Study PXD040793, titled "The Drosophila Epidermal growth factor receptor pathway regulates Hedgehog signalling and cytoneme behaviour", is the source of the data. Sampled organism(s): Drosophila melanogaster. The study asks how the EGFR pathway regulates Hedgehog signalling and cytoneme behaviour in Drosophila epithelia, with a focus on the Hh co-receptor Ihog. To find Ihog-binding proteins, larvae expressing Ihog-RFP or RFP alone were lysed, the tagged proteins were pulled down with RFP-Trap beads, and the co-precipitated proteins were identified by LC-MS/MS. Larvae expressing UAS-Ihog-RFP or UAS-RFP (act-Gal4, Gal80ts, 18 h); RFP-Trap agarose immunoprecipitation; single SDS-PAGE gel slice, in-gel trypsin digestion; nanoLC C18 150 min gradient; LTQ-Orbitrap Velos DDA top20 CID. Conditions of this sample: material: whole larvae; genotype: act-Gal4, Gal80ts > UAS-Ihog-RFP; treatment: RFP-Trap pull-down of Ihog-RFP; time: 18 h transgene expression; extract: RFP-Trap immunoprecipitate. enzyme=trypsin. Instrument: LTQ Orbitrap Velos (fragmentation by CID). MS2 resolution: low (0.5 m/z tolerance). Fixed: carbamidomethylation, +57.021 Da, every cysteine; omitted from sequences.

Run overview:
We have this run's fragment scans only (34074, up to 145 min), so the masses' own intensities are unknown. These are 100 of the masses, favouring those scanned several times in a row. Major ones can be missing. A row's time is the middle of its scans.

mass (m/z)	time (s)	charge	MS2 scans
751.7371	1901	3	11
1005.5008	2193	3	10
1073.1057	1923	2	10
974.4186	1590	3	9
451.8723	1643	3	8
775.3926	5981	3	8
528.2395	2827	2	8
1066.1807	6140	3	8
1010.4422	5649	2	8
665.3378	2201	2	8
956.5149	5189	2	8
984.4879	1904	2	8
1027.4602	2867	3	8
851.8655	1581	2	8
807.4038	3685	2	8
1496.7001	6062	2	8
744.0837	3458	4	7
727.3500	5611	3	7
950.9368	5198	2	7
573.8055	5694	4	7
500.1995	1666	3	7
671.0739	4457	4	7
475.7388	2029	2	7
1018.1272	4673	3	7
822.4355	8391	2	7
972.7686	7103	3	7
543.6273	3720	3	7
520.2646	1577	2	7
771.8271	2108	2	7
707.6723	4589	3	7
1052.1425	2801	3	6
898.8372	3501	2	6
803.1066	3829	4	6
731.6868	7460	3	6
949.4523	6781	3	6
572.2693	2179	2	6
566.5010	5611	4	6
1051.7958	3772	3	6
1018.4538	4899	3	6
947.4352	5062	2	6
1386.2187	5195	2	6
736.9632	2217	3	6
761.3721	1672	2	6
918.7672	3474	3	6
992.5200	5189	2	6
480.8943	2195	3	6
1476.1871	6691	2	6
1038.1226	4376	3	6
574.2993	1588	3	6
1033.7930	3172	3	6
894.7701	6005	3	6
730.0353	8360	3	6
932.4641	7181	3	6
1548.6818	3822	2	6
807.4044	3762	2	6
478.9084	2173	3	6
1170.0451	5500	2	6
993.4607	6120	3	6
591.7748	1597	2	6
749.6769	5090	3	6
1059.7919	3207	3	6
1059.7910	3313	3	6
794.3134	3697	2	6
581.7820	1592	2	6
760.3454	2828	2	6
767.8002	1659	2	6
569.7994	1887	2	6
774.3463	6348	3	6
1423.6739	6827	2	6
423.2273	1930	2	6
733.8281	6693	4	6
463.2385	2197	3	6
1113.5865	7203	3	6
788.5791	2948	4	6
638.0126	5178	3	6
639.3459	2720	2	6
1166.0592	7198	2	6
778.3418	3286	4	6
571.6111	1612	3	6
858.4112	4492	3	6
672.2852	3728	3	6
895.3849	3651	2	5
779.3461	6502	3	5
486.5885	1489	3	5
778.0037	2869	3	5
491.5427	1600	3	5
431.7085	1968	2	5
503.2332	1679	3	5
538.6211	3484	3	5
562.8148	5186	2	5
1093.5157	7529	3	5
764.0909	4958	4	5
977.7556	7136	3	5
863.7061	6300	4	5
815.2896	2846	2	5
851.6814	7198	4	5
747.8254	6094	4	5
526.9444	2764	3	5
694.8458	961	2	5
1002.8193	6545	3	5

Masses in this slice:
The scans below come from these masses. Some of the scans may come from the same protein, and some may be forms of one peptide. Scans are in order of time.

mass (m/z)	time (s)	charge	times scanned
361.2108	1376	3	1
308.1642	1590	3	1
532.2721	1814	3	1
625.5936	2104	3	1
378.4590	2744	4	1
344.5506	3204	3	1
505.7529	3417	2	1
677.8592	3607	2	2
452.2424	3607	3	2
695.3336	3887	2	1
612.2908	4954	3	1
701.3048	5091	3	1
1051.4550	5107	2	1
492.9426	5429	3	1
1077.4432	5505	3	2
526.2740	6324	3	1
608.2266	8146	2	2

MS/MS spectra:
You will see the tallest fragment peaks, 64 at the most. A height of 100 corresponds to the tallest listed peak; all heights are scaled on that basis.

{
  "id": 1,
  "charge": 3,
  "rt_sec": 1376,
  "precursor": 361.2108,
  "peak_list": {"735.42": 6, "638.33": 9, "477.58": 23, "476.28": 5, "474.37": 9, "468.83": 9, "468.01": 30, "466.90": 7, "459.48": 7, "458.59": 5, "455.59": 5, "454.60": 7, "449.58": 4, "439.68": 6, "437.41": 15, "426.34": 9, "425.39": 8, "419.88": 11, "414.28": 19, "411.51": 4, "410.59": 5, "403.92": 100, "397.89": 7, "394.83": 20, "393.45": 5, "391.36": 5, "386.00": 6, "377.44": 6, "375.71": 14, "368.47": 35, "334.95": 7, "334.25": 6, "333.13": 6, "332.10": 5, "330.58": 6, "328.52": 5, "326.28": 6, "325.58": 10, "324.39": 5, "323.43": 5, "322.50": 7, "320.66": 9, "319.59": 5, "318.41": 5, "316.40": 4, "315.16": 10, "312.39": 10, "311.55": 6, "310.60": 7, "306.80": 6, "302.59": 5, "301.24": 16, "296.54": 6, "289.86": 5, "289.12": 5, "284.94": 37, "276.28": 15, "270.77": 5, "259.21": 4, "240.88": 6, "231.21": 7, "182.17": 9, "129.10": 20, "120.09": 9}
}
Putative peptide: FKAPSHLGPK
Conf.: 0.99
From: Thioredoxin-like protein TXL (Txl, Q7KMR7)
Fragment matches: immonium F 120.09 | y1-H2O 129.10 | b2 or y5++ 276.28 | y3 301.24 | y9+++ 312.39 | y7++ 368.47 | y8-H2O++ 394.83 | y8++ 403.92 | y4 414.28 | b8++ 419.88 | b4-H2O 426.34 | y9++ 468.01 | y6 638.33 | y7 735.42

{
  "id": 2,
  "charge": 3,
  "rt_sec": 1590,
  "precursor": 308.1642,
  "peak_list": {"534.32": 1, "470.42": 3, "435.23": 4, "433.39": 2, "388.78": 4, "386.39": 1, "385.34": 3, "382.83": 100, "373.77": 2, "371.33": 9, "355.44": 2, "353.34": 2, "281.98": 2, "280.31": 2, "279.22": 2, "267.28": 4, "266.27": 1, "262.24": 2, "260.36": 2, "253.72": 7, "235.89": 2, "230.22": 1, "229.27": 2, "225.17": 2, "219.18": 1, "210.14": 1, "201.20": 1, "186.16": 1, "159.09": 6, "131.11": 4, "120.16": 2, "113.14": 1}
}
Putative peptide: GTFFVSHK
Conf.: 0.99
From: GH05968p (verm-RC, F0JAK3)
Fragment matches: immonium F 120.16 | a2 131.11 | b2 159.09 | y2-NH3 267.28 | y3 371.33 | y6++ 382.83 | b7++ 388.78 | y7++ 433.39 | b4-H2O 435.23 | y4 470.42

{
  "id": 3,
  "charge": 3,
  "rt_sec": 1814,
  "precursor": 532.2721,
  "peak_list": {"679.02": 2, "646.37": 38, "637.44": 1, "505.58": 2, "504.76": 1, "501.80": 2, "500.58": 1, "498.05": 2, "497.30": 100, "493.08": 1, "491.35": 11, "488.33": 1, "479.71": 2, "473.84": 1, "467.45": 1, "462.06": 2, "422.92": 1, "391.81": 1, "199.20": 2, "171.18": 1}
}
Putative peptide: unidentified

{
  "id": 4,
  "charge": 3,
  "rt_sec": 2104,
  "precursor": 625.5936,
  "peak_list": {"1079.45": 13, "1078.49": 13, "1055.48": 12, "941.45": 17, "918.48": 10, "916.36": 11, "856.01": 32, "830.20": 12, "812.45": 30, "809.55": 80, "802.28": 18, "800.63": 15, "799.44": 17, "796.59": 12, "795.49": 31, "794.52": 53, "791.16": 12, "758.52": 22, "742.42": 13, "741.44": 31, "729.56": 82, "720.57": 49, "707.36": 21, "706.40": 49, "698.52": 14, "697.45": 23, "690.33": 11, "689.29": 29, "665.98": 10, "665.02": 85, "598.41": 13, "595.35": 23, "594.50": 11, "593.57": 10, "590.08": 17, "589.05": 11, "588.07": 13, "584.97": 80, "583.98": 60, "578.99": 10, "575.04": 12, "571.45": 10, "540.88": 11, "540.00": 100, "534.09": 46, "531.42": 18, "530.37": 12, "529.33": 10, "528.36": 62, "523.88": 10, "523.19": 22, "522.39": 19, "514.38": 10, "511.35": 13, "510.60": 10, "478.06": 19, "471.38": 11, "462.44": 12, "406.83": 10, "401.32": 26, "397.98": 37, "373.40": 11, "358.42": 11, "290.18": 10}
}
Putative peptide: QECECLNEADDHNLK
Conf.: 0.99
From: Thioredoxin-like protein TXL (Txl, Q7KMR7)
Fragment matches: y7++ 406.83 | y8++ 471.38 | y4 511.35 | y9++ 528.36 | y13+++ 540.00 | y10++ 584.97 | y11++ 665.02 | b5-H2O 689.29 | b5-H2O M+1 690.33 | y12++ 729.56 | y6 741.44 | y6 M+1 742.42 | b6-H2O 802.28 | y13++ 809.55 | y7 812.45 | b14-H2O++ 856.01 | y8 941.45 | y9 1055.48

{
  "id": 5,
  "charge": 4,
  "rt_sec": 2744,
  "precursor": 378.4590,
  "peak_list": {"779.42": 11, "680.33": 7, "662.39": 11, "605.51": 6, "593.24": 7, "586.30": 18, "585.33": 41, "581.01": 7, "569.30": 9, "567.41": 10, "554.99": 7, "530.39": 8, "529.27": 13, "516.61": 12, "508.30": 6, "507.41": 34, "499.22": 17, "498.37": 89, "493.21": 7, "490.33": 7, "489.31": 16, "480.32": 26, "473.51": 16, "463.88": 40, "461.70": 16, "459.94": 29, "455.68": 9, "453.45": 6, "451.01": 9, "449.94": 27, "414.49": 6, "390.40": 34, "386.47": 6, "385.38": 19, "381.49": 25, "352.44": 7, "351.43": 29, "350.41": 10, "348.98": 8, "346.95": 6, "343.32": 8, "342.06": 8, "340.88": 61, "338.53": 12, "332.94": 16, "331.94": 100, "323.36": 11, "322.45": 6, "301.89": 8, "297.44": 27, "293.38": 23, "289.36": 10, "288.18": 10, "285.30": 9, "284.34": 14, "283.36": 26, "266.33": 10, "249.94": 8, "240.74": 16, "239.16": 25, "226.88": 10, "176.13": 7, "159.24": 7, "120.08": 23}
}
Putative peptide: RGHEISVFSLTHK
Conf.: 0.99
From: GH05968p (verm-RC, F0JAK3)
Fragment matches: immonium F 120.08 | b3++ 176.13 | b4++ 240.74 | y4++ 249.94 | y2-H2O 266.33 | y5++ 293.38 | b5++ 297.44 | a3 323.36 | b6-H2O++ 331.94 | b6++ 340.88 | b3 351.43 | b3 M+1 352.44 | y3 385.38 | y3 M+1 386.47 | b7++ 390.40 | y8++ 459.94 | b8++ 463.88 | b4 480.32 | y4 498.37 | y4 M+1 499.22 | b9++ 507.41 | y9++ 516.61 | b10-H2O++ 554.99 | y5-H2O 567.41 | y10++ 581.01 | y5 585.33 | y5 M+1 586.30 | b5 593.24 | b11-H2O++ 605.51 | b6 680.33 | b7 779.42

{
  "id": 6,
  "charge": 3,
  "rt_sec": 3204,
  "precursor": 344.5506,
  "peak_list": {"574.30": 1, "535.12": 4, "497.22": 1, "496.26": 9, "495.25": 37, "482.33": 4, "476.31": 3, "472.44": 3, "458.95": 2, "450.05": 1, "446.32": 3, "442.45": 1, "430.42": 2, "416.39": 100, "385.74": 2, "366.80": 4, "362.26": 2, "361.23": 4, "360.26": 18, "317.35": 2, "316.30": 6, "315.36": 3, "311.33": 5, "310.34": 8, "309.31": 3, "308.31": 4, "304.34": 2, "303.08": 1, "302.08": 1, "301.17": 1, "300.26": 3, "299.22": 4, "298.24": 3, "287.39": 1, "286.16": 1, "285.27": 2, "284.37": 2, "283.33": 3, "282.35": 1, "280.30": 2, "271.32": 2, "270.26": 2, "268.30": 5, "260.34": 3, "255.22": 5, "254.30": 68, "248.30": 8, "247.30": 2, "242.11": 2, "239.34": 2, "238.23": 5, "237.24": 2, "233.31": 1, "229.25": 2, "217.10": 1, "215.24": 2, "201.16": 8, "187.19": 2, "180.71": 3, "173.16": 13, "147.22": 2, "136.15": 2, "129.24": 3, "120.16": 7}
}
Putative peptide: SIVLHPLPR
Conf.: 0.99
From: Multifunctional protein r (r, P05990)
Fragment matches: a2 173.16 | b2 201.16 | y2-H2O 254.30 | y7++ 416.39 | y4 482.33

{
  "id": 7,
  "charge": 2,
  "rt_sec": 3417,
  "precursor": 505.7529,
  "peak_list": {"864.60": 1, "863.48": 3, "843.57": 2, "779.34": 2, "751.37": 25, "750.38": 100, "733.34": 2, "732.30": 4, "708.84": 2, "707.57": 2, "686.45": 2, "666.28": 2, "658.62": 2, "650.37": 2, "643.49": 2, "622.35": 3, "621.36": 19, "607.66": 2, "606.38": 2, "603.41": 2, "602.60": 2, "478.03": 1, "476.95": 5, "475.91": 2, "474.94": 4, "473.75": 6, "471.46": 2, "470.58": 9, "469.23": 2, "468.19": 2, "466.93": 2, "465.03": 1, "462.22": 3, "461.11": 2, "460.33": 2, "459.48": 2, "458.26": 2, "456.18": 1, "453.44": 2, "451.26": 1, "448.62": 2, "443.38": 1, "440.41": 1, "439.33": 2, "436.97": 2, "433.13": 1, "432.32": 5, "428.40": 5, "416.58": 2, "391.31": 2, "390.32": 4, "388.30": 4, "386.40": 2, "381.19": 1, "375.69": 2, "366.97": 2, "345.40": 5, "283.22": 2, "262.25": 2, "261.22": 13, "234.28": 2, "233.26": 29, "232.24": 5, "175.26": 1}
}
Putative peptide: FIEEM(ox)LGR
Conf.: 0.99
From: GH05968p (verm-RC, F0JAK3)
Fragment matches: y2 232.24 | a2 233.26 | b2 261.22 | y3 345.40 | b3 390.32 | y7++ 432.32 | y5 621.36 | y5 M+1 622.35 | y6-H2O 732.30 | y6 750.38 | y6 M+1 751.37 | y7 863.48 | y7 M+1 864.60

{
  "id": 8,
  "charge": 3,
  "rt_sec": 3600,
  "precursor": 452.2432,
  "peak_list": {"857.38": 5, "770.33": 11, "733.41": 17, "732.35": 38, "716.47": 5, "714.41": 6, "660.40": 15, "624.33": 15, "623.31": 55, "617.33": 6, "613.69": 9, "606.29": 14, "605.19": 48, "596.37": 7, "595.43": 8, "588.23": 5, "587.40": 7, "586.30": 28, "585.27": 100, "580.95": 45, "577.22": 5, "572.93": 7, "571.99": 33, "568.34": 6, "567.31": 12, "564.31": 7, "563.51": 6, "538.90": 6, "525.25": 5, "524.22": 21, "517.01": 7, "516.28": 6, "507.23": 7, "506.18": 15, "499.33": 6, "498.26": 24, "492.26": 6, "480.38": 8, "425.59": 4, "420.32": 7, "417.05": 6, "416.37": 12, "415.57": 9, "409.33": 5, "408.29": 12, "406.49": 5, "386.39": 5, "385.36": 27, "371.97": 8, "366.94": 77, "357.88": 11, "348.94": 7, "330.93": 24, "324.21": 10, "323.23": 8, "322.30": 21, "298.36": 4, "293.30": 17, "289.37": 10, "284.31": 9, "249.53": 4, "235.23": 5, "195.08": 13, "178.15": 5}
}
Against scan 5, the neutral mass is about 156.10 Da lighter. Recurring here: scan 5's y4, y5, y5++, y9++ and y10++. Shifted by that mass: scan 5's b3 to 195.08 (b2 here), b4 to 324.21 (b3 here), b6 to 524.22 (b5 here), b7 to 623.31 (b6 here).
Putative peptide: GHEISVFSLTHK
Conf.: 0.99
From: GH05968p (verm-RC, F0JAK3)
Fragment matches: b2 195.08 | y5++ 293.30 | b3 324.21 | y6++ 366.94 | y7++ 416.37 | y4 498.26 | y4 M+1 499.33 | b5-H2O 506.18 | b5-H2O M+1 507.23 | y9++ 516.28 | b5 524.22 | b5 M+1 525.25 | y5-H2O 567.31 | y10-H2O++ 571.99 | y10++ 580.95 | y5 585.27 | y5 M+1 586.30 | b11++ 605.19 | b6 623.31 | b6 M+1 624.33 | y6-H2O 714.41 | y6 732.35 | y6 M+1 733.41 | b7 770.33 | b8 857.38

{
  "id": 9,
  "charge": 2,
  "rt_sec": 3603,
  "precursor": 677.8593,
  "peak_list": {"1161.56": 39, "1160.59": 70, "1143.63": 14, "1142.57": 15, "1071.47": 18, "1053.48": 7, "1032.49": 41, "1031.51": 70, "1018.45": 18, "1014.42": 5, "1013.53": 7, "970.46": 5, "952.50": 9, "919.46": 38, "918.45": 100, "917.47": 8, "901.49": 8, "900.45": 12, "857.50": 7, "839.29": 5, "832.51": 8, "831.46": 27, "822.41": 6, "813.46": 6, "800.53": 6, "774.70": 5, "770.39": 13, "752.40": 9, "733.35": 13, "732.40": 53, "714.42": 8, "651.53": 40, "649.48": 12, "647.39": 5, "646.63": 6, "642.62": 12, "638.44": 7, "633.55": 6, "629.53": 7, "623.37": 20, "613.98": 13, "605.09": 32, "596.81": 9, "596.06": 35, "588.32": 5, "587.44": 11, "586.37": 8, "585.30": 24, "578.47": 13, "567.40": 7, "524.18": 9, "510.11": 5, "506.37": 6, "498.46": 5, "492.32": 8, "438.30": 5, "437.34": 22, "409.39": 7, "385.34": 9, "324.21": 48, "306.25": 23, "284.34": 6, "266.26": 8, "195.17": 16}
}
The same neutral mass as scan 8, in a different charge state and at about the same time. Recurring here: scan 8's b5, b6, b7, b8, b11++, y4, y5 and y6.
Putative peptide: GHEISVFSLTHK
Conf.: 0.99
From: GH05968p (verm-RC, F0JAK3)
Fragment matches: b2 195.17 | y2-H2O 266.26 | y2 284.34 | b3-H2O 306.25 | b3 324.21 | y3 385.34 | a4 409.39 | b4 437.34 | b4 M+1 438.30 | y4 498.46 | b5-H2O 506.37 | b5 524.18 | y5-H2O 567.40 | y5 585.30 | y5 M+1 586.37 | b11++ 605.09 | b6 623.37 | y11++ 649.48 | y6-H2O 714.42 | y6 732.40 | y6 M+1 733.35 | b7-H2O 752.40 | b7 770.39 | y7-H2O 813.46 | y7 831.46 | y7 M+1 832.51 | b8-H2O 839.29 | b8 857.50 | y8-H2O 900.45 | y8 918.45 | y8 M+1 919.46 | b9-H2O 952.50 | b9 970.46 | y9-H2O 1013.53 | y9-H2O M+1 1014.42 | y9 1031.51 | y9 M+1 1032.49 | b10-H2O 1053.48 | b10 1071.47 | y10-H2O 1142.57 | y10-H2O M+1 1143.63 | y10 1160.59 | y10 M+1 1161.56

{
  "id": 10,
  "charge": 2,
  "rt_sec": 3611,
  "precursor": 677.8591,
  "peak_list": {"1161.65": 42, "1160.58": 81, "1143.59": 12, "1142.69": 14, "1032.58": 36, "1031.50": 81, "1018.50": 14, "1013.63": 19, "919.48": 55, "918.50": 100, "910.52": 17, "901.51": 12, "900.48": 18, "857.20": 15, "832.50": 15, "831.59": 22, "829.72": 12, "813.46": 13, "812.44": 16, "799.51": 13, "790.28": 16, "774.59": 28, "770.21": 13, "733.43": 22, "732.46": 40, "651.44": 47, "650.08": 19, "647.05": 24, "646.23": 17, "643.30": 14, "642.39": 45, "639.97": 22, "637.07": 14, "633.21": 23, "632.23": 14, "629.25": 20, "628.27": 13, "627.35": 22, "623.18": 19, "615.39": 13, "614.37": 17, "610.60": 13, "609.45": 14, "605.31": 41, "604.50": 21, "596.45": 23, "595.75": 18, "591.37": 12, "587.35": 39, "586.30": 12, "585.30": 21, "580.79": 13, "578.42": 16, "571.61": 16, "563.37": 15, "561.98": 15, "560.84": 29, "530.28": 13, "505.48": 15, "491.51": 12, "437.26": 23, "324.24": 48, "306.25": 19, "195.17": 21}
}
Same precursor as scan 9 and at about the same time. Shared peaks include that scan's b4, b6, y5, y6, y7, y8, y9 and y10.
Putative peptide: GHEISVFSLTHK
Conf.: 0.99
From: GH05968p (verm-RC, F0JAK3)
Fragment matches: b2 195.17 | b3-H2O 306.25 | b3 324.24 | b4 437.26 | y5 585.30 | b6 623.18 | y6 732.46 | y6 M+1 733.43 | y7 831.59 | y8 918.50 | y8 M+1 919.48 | y9-H2O 1013.63 | y9 1031.50 | y9 M+1 1032.58 | y10-H2O 1142.69 | y10-H2O M+1 1143.59 | y10 1160.58 | y10 M+1 1161.65

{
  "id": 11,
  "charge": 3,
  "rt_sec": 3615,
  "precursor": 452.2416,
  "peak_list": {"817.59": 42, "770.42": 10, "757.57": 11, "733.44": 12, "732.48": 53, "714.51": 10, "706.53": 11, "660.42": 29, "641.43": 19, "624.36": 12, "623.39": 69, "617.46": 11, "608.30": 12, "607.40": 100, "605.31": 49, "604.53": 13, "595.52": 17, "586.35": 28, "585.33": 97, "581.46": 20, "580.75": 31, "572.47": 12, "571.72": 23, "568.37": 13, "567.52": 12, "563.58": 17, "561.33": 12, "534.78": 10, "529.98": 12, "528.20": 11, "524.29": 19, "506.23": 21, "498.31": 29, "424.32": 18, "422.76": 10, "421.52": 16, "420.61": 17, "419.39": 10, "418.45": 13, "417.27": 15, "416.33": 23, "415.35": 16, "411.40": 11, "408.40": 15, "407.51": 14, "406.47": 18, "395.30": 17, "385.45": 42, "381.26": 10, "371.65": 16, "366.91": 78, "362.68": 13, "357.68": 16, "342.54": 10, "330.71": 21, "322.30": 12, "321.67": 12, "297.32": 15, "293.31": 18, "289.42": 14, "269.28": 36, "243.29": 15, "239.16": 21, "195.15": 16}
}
Same neutral mass as scan 10, in a different charge state and at about the same time. The peaks in common include scan 10's b2, b6, y5 and y6.
Putative peptide: GHEISVFSLTHK
Conf.: 0.99
From: GH05968p (verm-RC, F0JAK3)
Fragment matches: b2 195.15 | y6++ 366.91 | y3 or b7++ 385.45 | y7++ 416.33 | y4 498.31 | b5 524.29 | y5-NH3 568.37 | y10++ 580.75 | y5 585.33 | y5 M+1 586.35 | b6 623.39 | b6 M+1 624.36 | y6 732.48 | y6 M+1 733.44 | b7 770.42

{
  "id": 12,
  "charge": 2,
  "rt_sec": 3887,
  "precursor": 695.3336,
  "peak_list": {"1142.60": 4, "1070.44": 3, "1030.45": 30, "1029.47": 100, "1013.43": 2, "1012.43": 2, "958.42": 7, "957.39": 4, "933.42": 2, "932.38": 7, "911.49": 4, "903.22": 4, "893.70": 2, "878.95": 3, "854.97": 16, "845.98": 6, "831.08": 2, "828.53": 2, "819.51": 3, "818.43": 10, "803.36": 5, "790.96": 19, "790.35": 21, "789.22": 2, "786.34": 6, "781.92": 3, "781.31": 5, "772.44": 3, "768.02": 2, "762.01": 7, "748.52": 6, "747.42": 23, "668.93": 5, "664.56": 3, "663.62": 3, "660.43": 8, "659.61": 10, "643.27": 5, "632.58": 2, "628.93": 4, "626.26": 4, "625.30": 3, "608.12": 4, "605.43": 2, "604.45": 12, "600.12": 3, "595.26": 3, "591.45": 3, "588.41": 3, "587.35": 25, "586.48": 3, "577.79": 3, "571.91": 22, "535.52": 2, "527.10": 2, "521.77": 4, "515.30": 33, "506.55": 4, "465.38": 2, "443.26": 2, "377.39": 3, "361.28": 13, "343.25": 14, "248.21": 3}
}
Putative peptide: CSLPNACPLTTR
Conf.: 0.99
From: GH05968p (verm-RC, F0JAK3)
Fragment matches: b2 248.21 | b3-H2O 343.25 | b3 361.28 | y9++ 515.30 | y10++ 571.91 | y5 587.35 | y5 M+1 588.41 | b6-H2O 625.30 | b6-NH3 626.26 | b6 643.27 | y6 747.42 | y6 M+1 748.52 | b7-NH3 786.34 | b7 803.36 | y7 818.43 | y7 M+1 819.51 | y8 932.38 | y8 M+1 933.42 | b9 1013.43 | y9 1029.47 | y9 M+1 1030.45 | y10 1142.60

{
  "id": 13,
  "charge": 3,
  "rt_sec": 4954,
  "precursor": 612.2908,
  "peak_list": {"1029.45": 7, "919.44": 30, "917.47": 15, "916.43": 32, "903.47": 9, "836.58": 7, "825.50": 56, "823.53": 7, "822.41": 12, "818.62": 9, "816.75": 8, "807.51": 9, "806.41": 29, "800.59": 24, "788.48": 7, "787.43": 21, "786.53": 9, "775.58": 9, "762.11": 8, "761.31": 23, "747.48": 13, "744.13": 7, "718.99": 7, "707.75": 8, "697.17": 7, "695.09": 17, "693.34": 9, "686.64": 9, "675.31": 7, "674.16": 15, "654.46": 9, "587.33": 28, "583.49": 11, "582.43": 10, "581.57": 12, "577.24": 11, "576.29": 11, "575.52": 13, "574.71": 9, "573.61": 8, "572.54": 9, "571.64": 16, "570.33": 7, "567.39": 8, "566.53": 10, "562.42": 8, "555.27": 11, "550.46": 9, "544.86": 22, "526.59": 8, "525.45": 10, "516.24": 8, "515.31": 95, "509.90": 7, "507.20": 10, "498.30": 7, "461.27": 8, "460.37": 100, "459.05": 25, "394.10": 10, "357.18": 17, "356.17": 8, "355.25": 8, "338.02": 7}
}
Relative to scan 12, the neutral mass is about 445.20 Da heavier. Recurring here: that scan's y5, y6, y7, y9 and y9++. Moved by the same mass: that scan's b2 to 693.34 (b6 here), b3 to 806.41 (b7 here).
Putative peptide: GQPYCSLPNACPLTTR
Conf.: 0.99
From: GH05968p (verm-RC, F0JAK3)
Fragment matches: y9++ 515.31 | b10++ 544.86 | y5-NH3 570.33 | y5 587.33 | b6 693.34 | y6 747.48 | b7 806.41 | b7 M+1 807.51 | y7 818.62 | y14++ 825.50 | b8 903.47 | y9 1029.45

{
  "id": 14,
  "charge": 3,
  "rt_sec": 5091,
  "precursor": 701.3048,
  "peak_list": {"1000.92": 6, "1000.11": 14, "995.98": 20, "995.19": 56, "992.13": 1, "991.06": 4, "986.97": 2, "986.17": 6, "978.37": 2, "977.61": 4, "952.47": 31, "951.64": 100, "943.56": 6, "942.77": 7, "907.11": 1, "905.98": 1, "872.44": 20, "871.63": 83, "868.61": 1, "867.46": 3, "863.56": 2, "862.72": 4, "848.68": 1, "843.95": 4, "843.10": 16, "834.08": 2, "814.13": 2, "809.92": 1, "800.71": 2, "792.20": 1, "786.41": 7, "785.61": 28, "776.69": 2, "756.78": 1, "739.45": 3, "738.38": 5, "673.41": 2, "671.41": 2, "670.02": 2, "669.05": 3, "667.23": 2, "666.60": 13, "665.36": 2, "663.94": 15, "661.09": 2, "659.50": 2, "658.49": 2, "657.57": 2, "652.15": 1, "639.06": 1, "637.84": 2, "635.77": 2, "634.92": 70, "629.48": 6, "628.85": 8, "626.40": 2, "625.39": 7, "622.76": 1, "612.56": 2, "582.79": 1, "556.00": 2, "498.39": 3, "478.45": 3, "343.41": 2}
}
Putative peptide: LSCGDGECLDKELFCNGK
Conf.: 0.99
From: GH05968p (verm-RC, F0JAK3)
Fragment matches: y4 478.45 | y5 625.39 | y5 M+1 626.40 | y16-H2O+++ 628.85 | y16+++ 634.92 | y17+++ 663.94 | y6 738.38 | y13++ 785.61 | y14++ 843.10 | y7 867.46 | y7 M+1 868.61 | y15++ 871.63 | y16++ 951.64 | y8-H2O 977.61 | y17++ 995.19

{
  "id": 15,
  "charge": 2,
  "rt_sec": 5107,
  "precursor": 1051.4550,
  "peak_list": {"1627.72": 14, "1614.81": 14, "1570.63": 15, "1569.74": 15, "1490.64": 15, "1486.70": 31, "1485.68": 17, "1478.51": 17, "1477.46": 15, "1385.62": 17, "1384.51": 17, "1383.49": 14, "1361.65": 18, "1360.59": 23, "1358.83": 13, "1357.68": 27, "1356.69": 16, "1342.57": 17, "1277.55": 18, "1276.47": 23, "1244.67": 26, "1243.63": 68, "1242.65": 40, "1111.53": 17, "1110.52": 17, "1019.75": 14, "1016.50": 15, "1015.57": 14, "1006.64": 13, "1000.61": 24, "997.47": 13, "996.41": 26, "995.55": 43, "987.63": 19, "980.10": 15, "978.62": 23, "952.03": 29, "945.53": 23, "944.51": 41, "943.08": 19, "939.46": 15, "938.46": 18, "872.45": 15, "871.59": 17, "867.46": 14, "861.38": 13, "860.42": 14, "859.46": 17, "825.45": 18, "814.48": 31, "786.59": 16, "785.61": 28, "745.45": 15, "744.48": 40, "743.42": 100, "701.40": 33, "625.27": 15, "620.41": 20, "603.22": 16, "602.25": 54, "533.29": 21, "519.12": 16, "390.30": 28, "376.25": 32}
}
The same neutral mass as scan 14, at another charge and at about the same time. Recurring here: scan 14's y5, y7, y13++ and y15++.
Putative peptide: LSCGDGECLDKELFCNGK
Conf.: 0.90
From: GH05968p (verm-RC, F0JAK3)
Fragment matches: a4 390.30 | b5 533.29 | y5 625.27 | b7-H2O 701.40 | y13++ 785.61 | y7 867.46 | y15++ 871.59 | b17++ or y8-NH3 978.62 | y8 995.55 | y8 M+1 996.41 | y9 1110.52 | y11 1383.49 | b13 1477.46 | b13 M+1 1478.51 | y13 1569.74 | y13 M+1 1570.63

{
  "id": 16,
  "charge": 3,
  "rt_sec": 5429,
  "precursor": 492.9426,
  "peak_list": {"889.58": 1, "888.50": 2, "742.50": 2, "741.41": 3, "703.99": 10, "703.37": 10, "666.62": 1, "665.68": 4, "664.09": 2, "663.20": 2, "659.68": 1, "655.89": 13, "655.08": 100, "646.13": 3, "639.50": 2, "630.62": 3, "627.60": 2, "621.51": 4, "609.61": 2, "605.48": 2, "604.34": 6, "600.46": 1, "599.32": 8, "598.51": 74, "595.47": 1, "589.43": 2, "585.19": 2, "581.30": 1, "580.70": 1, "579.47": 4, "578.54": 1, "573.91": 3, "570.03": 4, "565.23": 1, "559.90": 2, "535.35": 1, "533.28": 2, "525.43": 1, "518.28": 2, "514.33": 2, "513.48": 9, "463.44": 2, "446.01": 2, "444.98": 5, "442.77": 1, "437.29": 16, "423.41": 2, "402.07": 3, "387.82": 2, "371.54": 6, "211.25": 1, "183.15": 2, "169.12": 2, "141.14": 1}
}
Putative peptide: APLGLHFHASWLK
Conf.: 0.99
From: GH05968p (verm-RC, F0JAK3)
Fragment matches: y6++ 371.54 | b8++ or y11+++ 437.29 | y7++ 444.98 | y8++ 513.48 | y9++ 570.03 | b6 589.43 | y10++ 598.51 | y5 604.34 | y5 M+1 605.48 | b11++ 609.61 | y11++ 655.08 | y12++ 703.37 | y6 741.41 | y6 M+1 742.50 | y7 888.50 | y7 M+1 889.58

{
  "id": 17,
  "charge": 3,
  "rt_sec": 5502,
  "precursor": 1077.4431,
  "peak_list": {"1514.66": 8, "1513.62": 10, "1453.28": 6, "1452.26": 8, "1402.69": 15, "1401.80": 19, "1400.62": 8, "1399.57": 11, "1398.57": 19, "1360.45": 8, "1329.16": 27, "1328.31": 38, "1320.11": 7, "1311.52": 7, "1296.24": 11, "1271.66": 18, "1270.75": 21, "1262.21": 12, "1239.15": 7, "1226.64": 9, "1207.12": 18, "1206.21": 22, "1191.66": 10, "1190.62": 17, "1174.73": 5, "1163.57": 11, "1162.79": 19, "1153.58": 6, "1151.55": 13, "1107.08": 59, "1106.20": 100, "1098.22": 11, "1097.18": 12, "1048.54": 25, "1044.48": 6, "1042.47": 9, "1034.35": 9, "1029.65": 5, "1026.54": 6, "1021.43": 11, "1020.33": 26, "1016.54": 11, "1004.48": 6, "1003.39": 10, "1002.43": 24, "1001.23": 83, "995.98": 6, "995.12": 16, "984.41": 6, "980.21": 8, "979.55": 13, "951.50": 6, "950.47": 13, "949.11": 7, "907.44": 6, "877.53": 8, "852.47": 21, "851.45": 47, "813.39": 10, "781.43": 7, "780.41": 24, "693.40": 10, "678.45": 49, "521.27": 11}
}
Putative peptide: DDPTFDESLPGCHM(ox)VDSCSNVASGDQFAR
Conf.: 0.98
From: GH05968p (verm-RC, F0JAK3)
Fragment matches: y4 521.27 | y6 693.40 | y7 780.41 | y7 M+1 781.43 | y8 851.45 | y8 M+1 852.47 | b8 907.44 | y17++ 949.11 | y9 950.47 | y27+++ 1001.23 | b9 1020.33 | b9 M+1 1021.43 | y19-H2O++ 1048.54 | y20++ 1106.20 | y11 1151.55 | y21-H2O++ 1153.58 | y21++ 1162.79 | b21++ 1190.62 | y22++ 1206.21 | y23++ 1270.75 | y12 1311.52 | y24++ 1328.31 | y13 1398.57 | y13 M+1 1399.57 | y25++ 1401.80 | y26++ 1452.26 | y14 1513.62 | y14 M+1 1514.66

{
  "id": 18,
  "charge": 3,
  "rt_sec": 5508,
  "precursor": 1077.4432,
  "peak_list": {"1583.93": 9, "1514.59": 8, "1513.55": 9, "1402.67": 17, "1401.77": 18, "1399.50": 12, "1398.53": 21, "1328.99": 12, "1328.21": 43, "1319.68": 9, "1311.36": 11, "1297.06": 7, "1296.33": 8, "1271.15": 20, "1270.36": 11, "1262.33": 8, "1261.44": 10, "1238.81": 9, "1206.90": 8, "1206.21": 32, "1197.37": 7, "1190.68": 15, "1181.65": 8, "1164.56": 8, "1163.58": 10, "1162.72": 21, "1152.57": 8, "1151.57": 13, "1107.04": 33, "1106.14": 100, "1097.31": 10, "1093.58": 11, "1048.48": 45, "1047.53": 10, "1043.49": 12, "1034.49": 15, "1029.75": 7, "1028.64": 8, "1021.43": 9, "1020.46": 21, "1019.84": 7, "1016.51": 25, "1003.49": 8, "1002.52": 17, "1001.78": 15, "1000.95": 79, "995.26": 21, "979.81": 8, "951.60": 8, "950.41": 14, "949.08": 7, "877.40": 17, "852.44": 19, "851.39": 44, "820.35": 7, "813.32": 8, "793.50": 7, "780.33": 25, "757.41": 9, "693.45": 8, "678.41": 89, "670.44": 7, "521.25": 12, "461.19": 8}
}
Same precursor as scan 17 and at about the same time. Recurring here: that scan's y14, y17++, y20++, y21++, y22++, y24++, y25++ and y27+++.
Putative peptide: DDPTFDESLPGCHM(ox)VDSCSNVASGDQFAR
Conf.: 0.98
From: GH05968p (verm-RC, F0JAK3)
Fragment matches: y4 521.25 | y6 693.45 | y14++ 757.41 | y7 780.33 | b7 820.35 | y8 851.39 | y8 M+1 852.44 | y17++ 949.08 | y9 950.41 | y9 M+1 951.60 | y27+++ 1000.95 | y18-H2O++ 1019.84 | b9 1020.46 | b9 M+1 1021.43 | y10-NH3 1047.53 | y19-H2O++ 1048.48 | y20++ 1106.14 | y11 1151.57 | y11 M+1 1152.57 | y21++ 1162.72 | b21-H2O++ 1181.65 | b21++ 1190.68 | y22++ 1206.21 | y24++ 1328.21 | y13 1398.53 | y13 M+1 1399.50 | y25++ 1401.77 | y14 1513.55 | y14 M+1 1514.59

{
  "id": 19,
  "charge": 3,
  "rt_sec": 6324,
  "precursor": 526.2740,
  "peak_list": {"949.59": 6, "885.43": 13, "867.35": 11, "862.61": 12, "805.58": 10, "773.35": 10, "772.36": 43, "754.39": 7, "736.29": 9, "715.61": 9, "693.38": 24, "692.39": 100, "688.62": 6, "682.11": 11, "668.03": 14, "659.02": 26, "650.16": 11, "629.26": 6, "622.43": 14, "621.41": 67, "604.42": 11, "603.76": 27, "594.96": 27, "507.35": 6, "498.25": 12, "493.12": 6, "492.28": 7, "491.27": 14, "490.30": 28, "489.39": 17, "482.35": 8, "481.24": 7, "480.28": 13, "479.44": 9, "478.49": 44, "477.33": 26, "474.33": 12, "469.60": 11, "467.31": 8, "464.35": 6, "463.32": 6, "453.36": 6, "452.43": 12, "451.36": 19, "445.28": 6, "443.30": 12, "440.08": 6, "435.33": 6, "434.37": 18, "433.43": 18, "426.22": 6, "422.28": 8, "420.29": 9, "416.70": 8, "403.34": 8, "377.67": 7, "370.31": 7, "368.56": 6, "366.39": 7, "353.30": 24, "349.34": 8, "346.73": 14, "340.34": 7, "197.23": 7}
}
Putative peptide: EIQCPSGLAFDVIK
Conf.: 0.99
From: a variant or close relative of GH05968p (verm-RC, F0JAK3)
Fragment matches: y6++ 346.73 | b3-H2O 353.30 | b7-H2O++ 377.67 | y7++ 403.34 | b8++ 443.30 | y4 474.33 | b9++ 478.49 | y11-H2O++ 594.96 | y11++ 603.76 | y5 621.41 | y5 M+1 622.43 | y12++ 668.03 | y6 692.39 | y6 M+1 693.38 | b7-H2O 754.39 | b7 772.36 | b7 M+1 773.35 | y7 805.58 | y8 862.61 | b8 885.43 | y9 949.59

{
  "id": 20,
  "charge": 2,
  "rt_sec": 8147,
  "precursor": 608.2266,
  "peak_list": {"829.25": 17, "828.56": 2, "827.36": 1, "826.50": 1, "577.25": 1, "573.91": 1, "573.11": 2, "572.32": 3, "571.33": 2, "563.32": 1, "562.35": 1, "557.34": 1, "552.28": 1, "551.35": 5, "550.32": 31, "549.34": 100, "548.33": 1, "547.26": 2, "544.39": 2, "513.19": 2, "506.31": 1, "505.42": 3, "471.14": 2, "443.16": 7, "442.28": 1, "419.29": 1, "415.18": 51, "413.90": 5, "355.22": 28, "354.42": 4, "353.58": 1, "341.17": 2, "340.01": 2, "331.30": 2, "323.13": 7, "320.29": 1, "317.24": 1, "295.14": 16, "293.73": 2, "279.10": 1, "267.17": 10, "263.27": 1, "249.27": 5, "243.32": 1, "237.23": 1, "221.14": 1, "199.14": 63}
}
Putative peptide: no peptide assigned

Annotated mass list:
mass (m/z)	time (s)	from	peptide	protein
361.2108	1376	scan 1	FKAPSHLGPK	Txl
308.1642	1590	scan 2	GTFFVSHK	verm-RC
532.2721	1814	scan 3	not assigned	-
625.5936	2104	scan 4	QECECLNEADDHNLK	Txl
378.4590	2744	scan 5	RGHEISVFSLTHK	verm-RC
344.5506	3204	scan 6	SIVLHPLPR	r
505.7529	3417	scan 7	FIEEM(ox)LGR	verm-RC
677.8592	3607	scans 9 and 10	GHEISVFSLTHK	verm-RC
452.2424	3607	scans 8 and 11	GHEISVFSLTHK	verm-RC
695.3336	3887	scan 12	CSLPNACPLTTR	verm-RC
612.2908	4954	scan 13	GQPYCSLPNACPLTTR	verm-RC
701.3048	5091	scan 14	LSCGDGECLDKELFCNGK	verm-RC
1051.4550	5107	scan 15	LSCGDGECLDKELFCNGK	verm-RC
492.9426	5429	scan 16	APLGLHFHASWLK	verm-RC
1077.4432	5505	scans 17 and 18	DDPTFDESLPGCHM(ox)VDSCSNVASGDQFAR	verm-RC
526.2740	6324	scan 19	EIQCPSGLAFDVIK	a variant or close relative of verm-RC
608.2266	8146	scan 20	not assigned	-

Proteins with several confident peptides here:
- Scans 1 and 4: 2 peptides of Thioredoxin-like protein TXL (Txl, Q7KMR7). These scans cover residues 132-146 and 181-190 of its 287 residues.
- Scans 2, 5, 7, 8, 9, 10, 11, 12, 13, 14, 15, 16, 17, 18 and 19: 10 peptides of GH05968p (verm-RC, F0JAK3) or of its close relatives.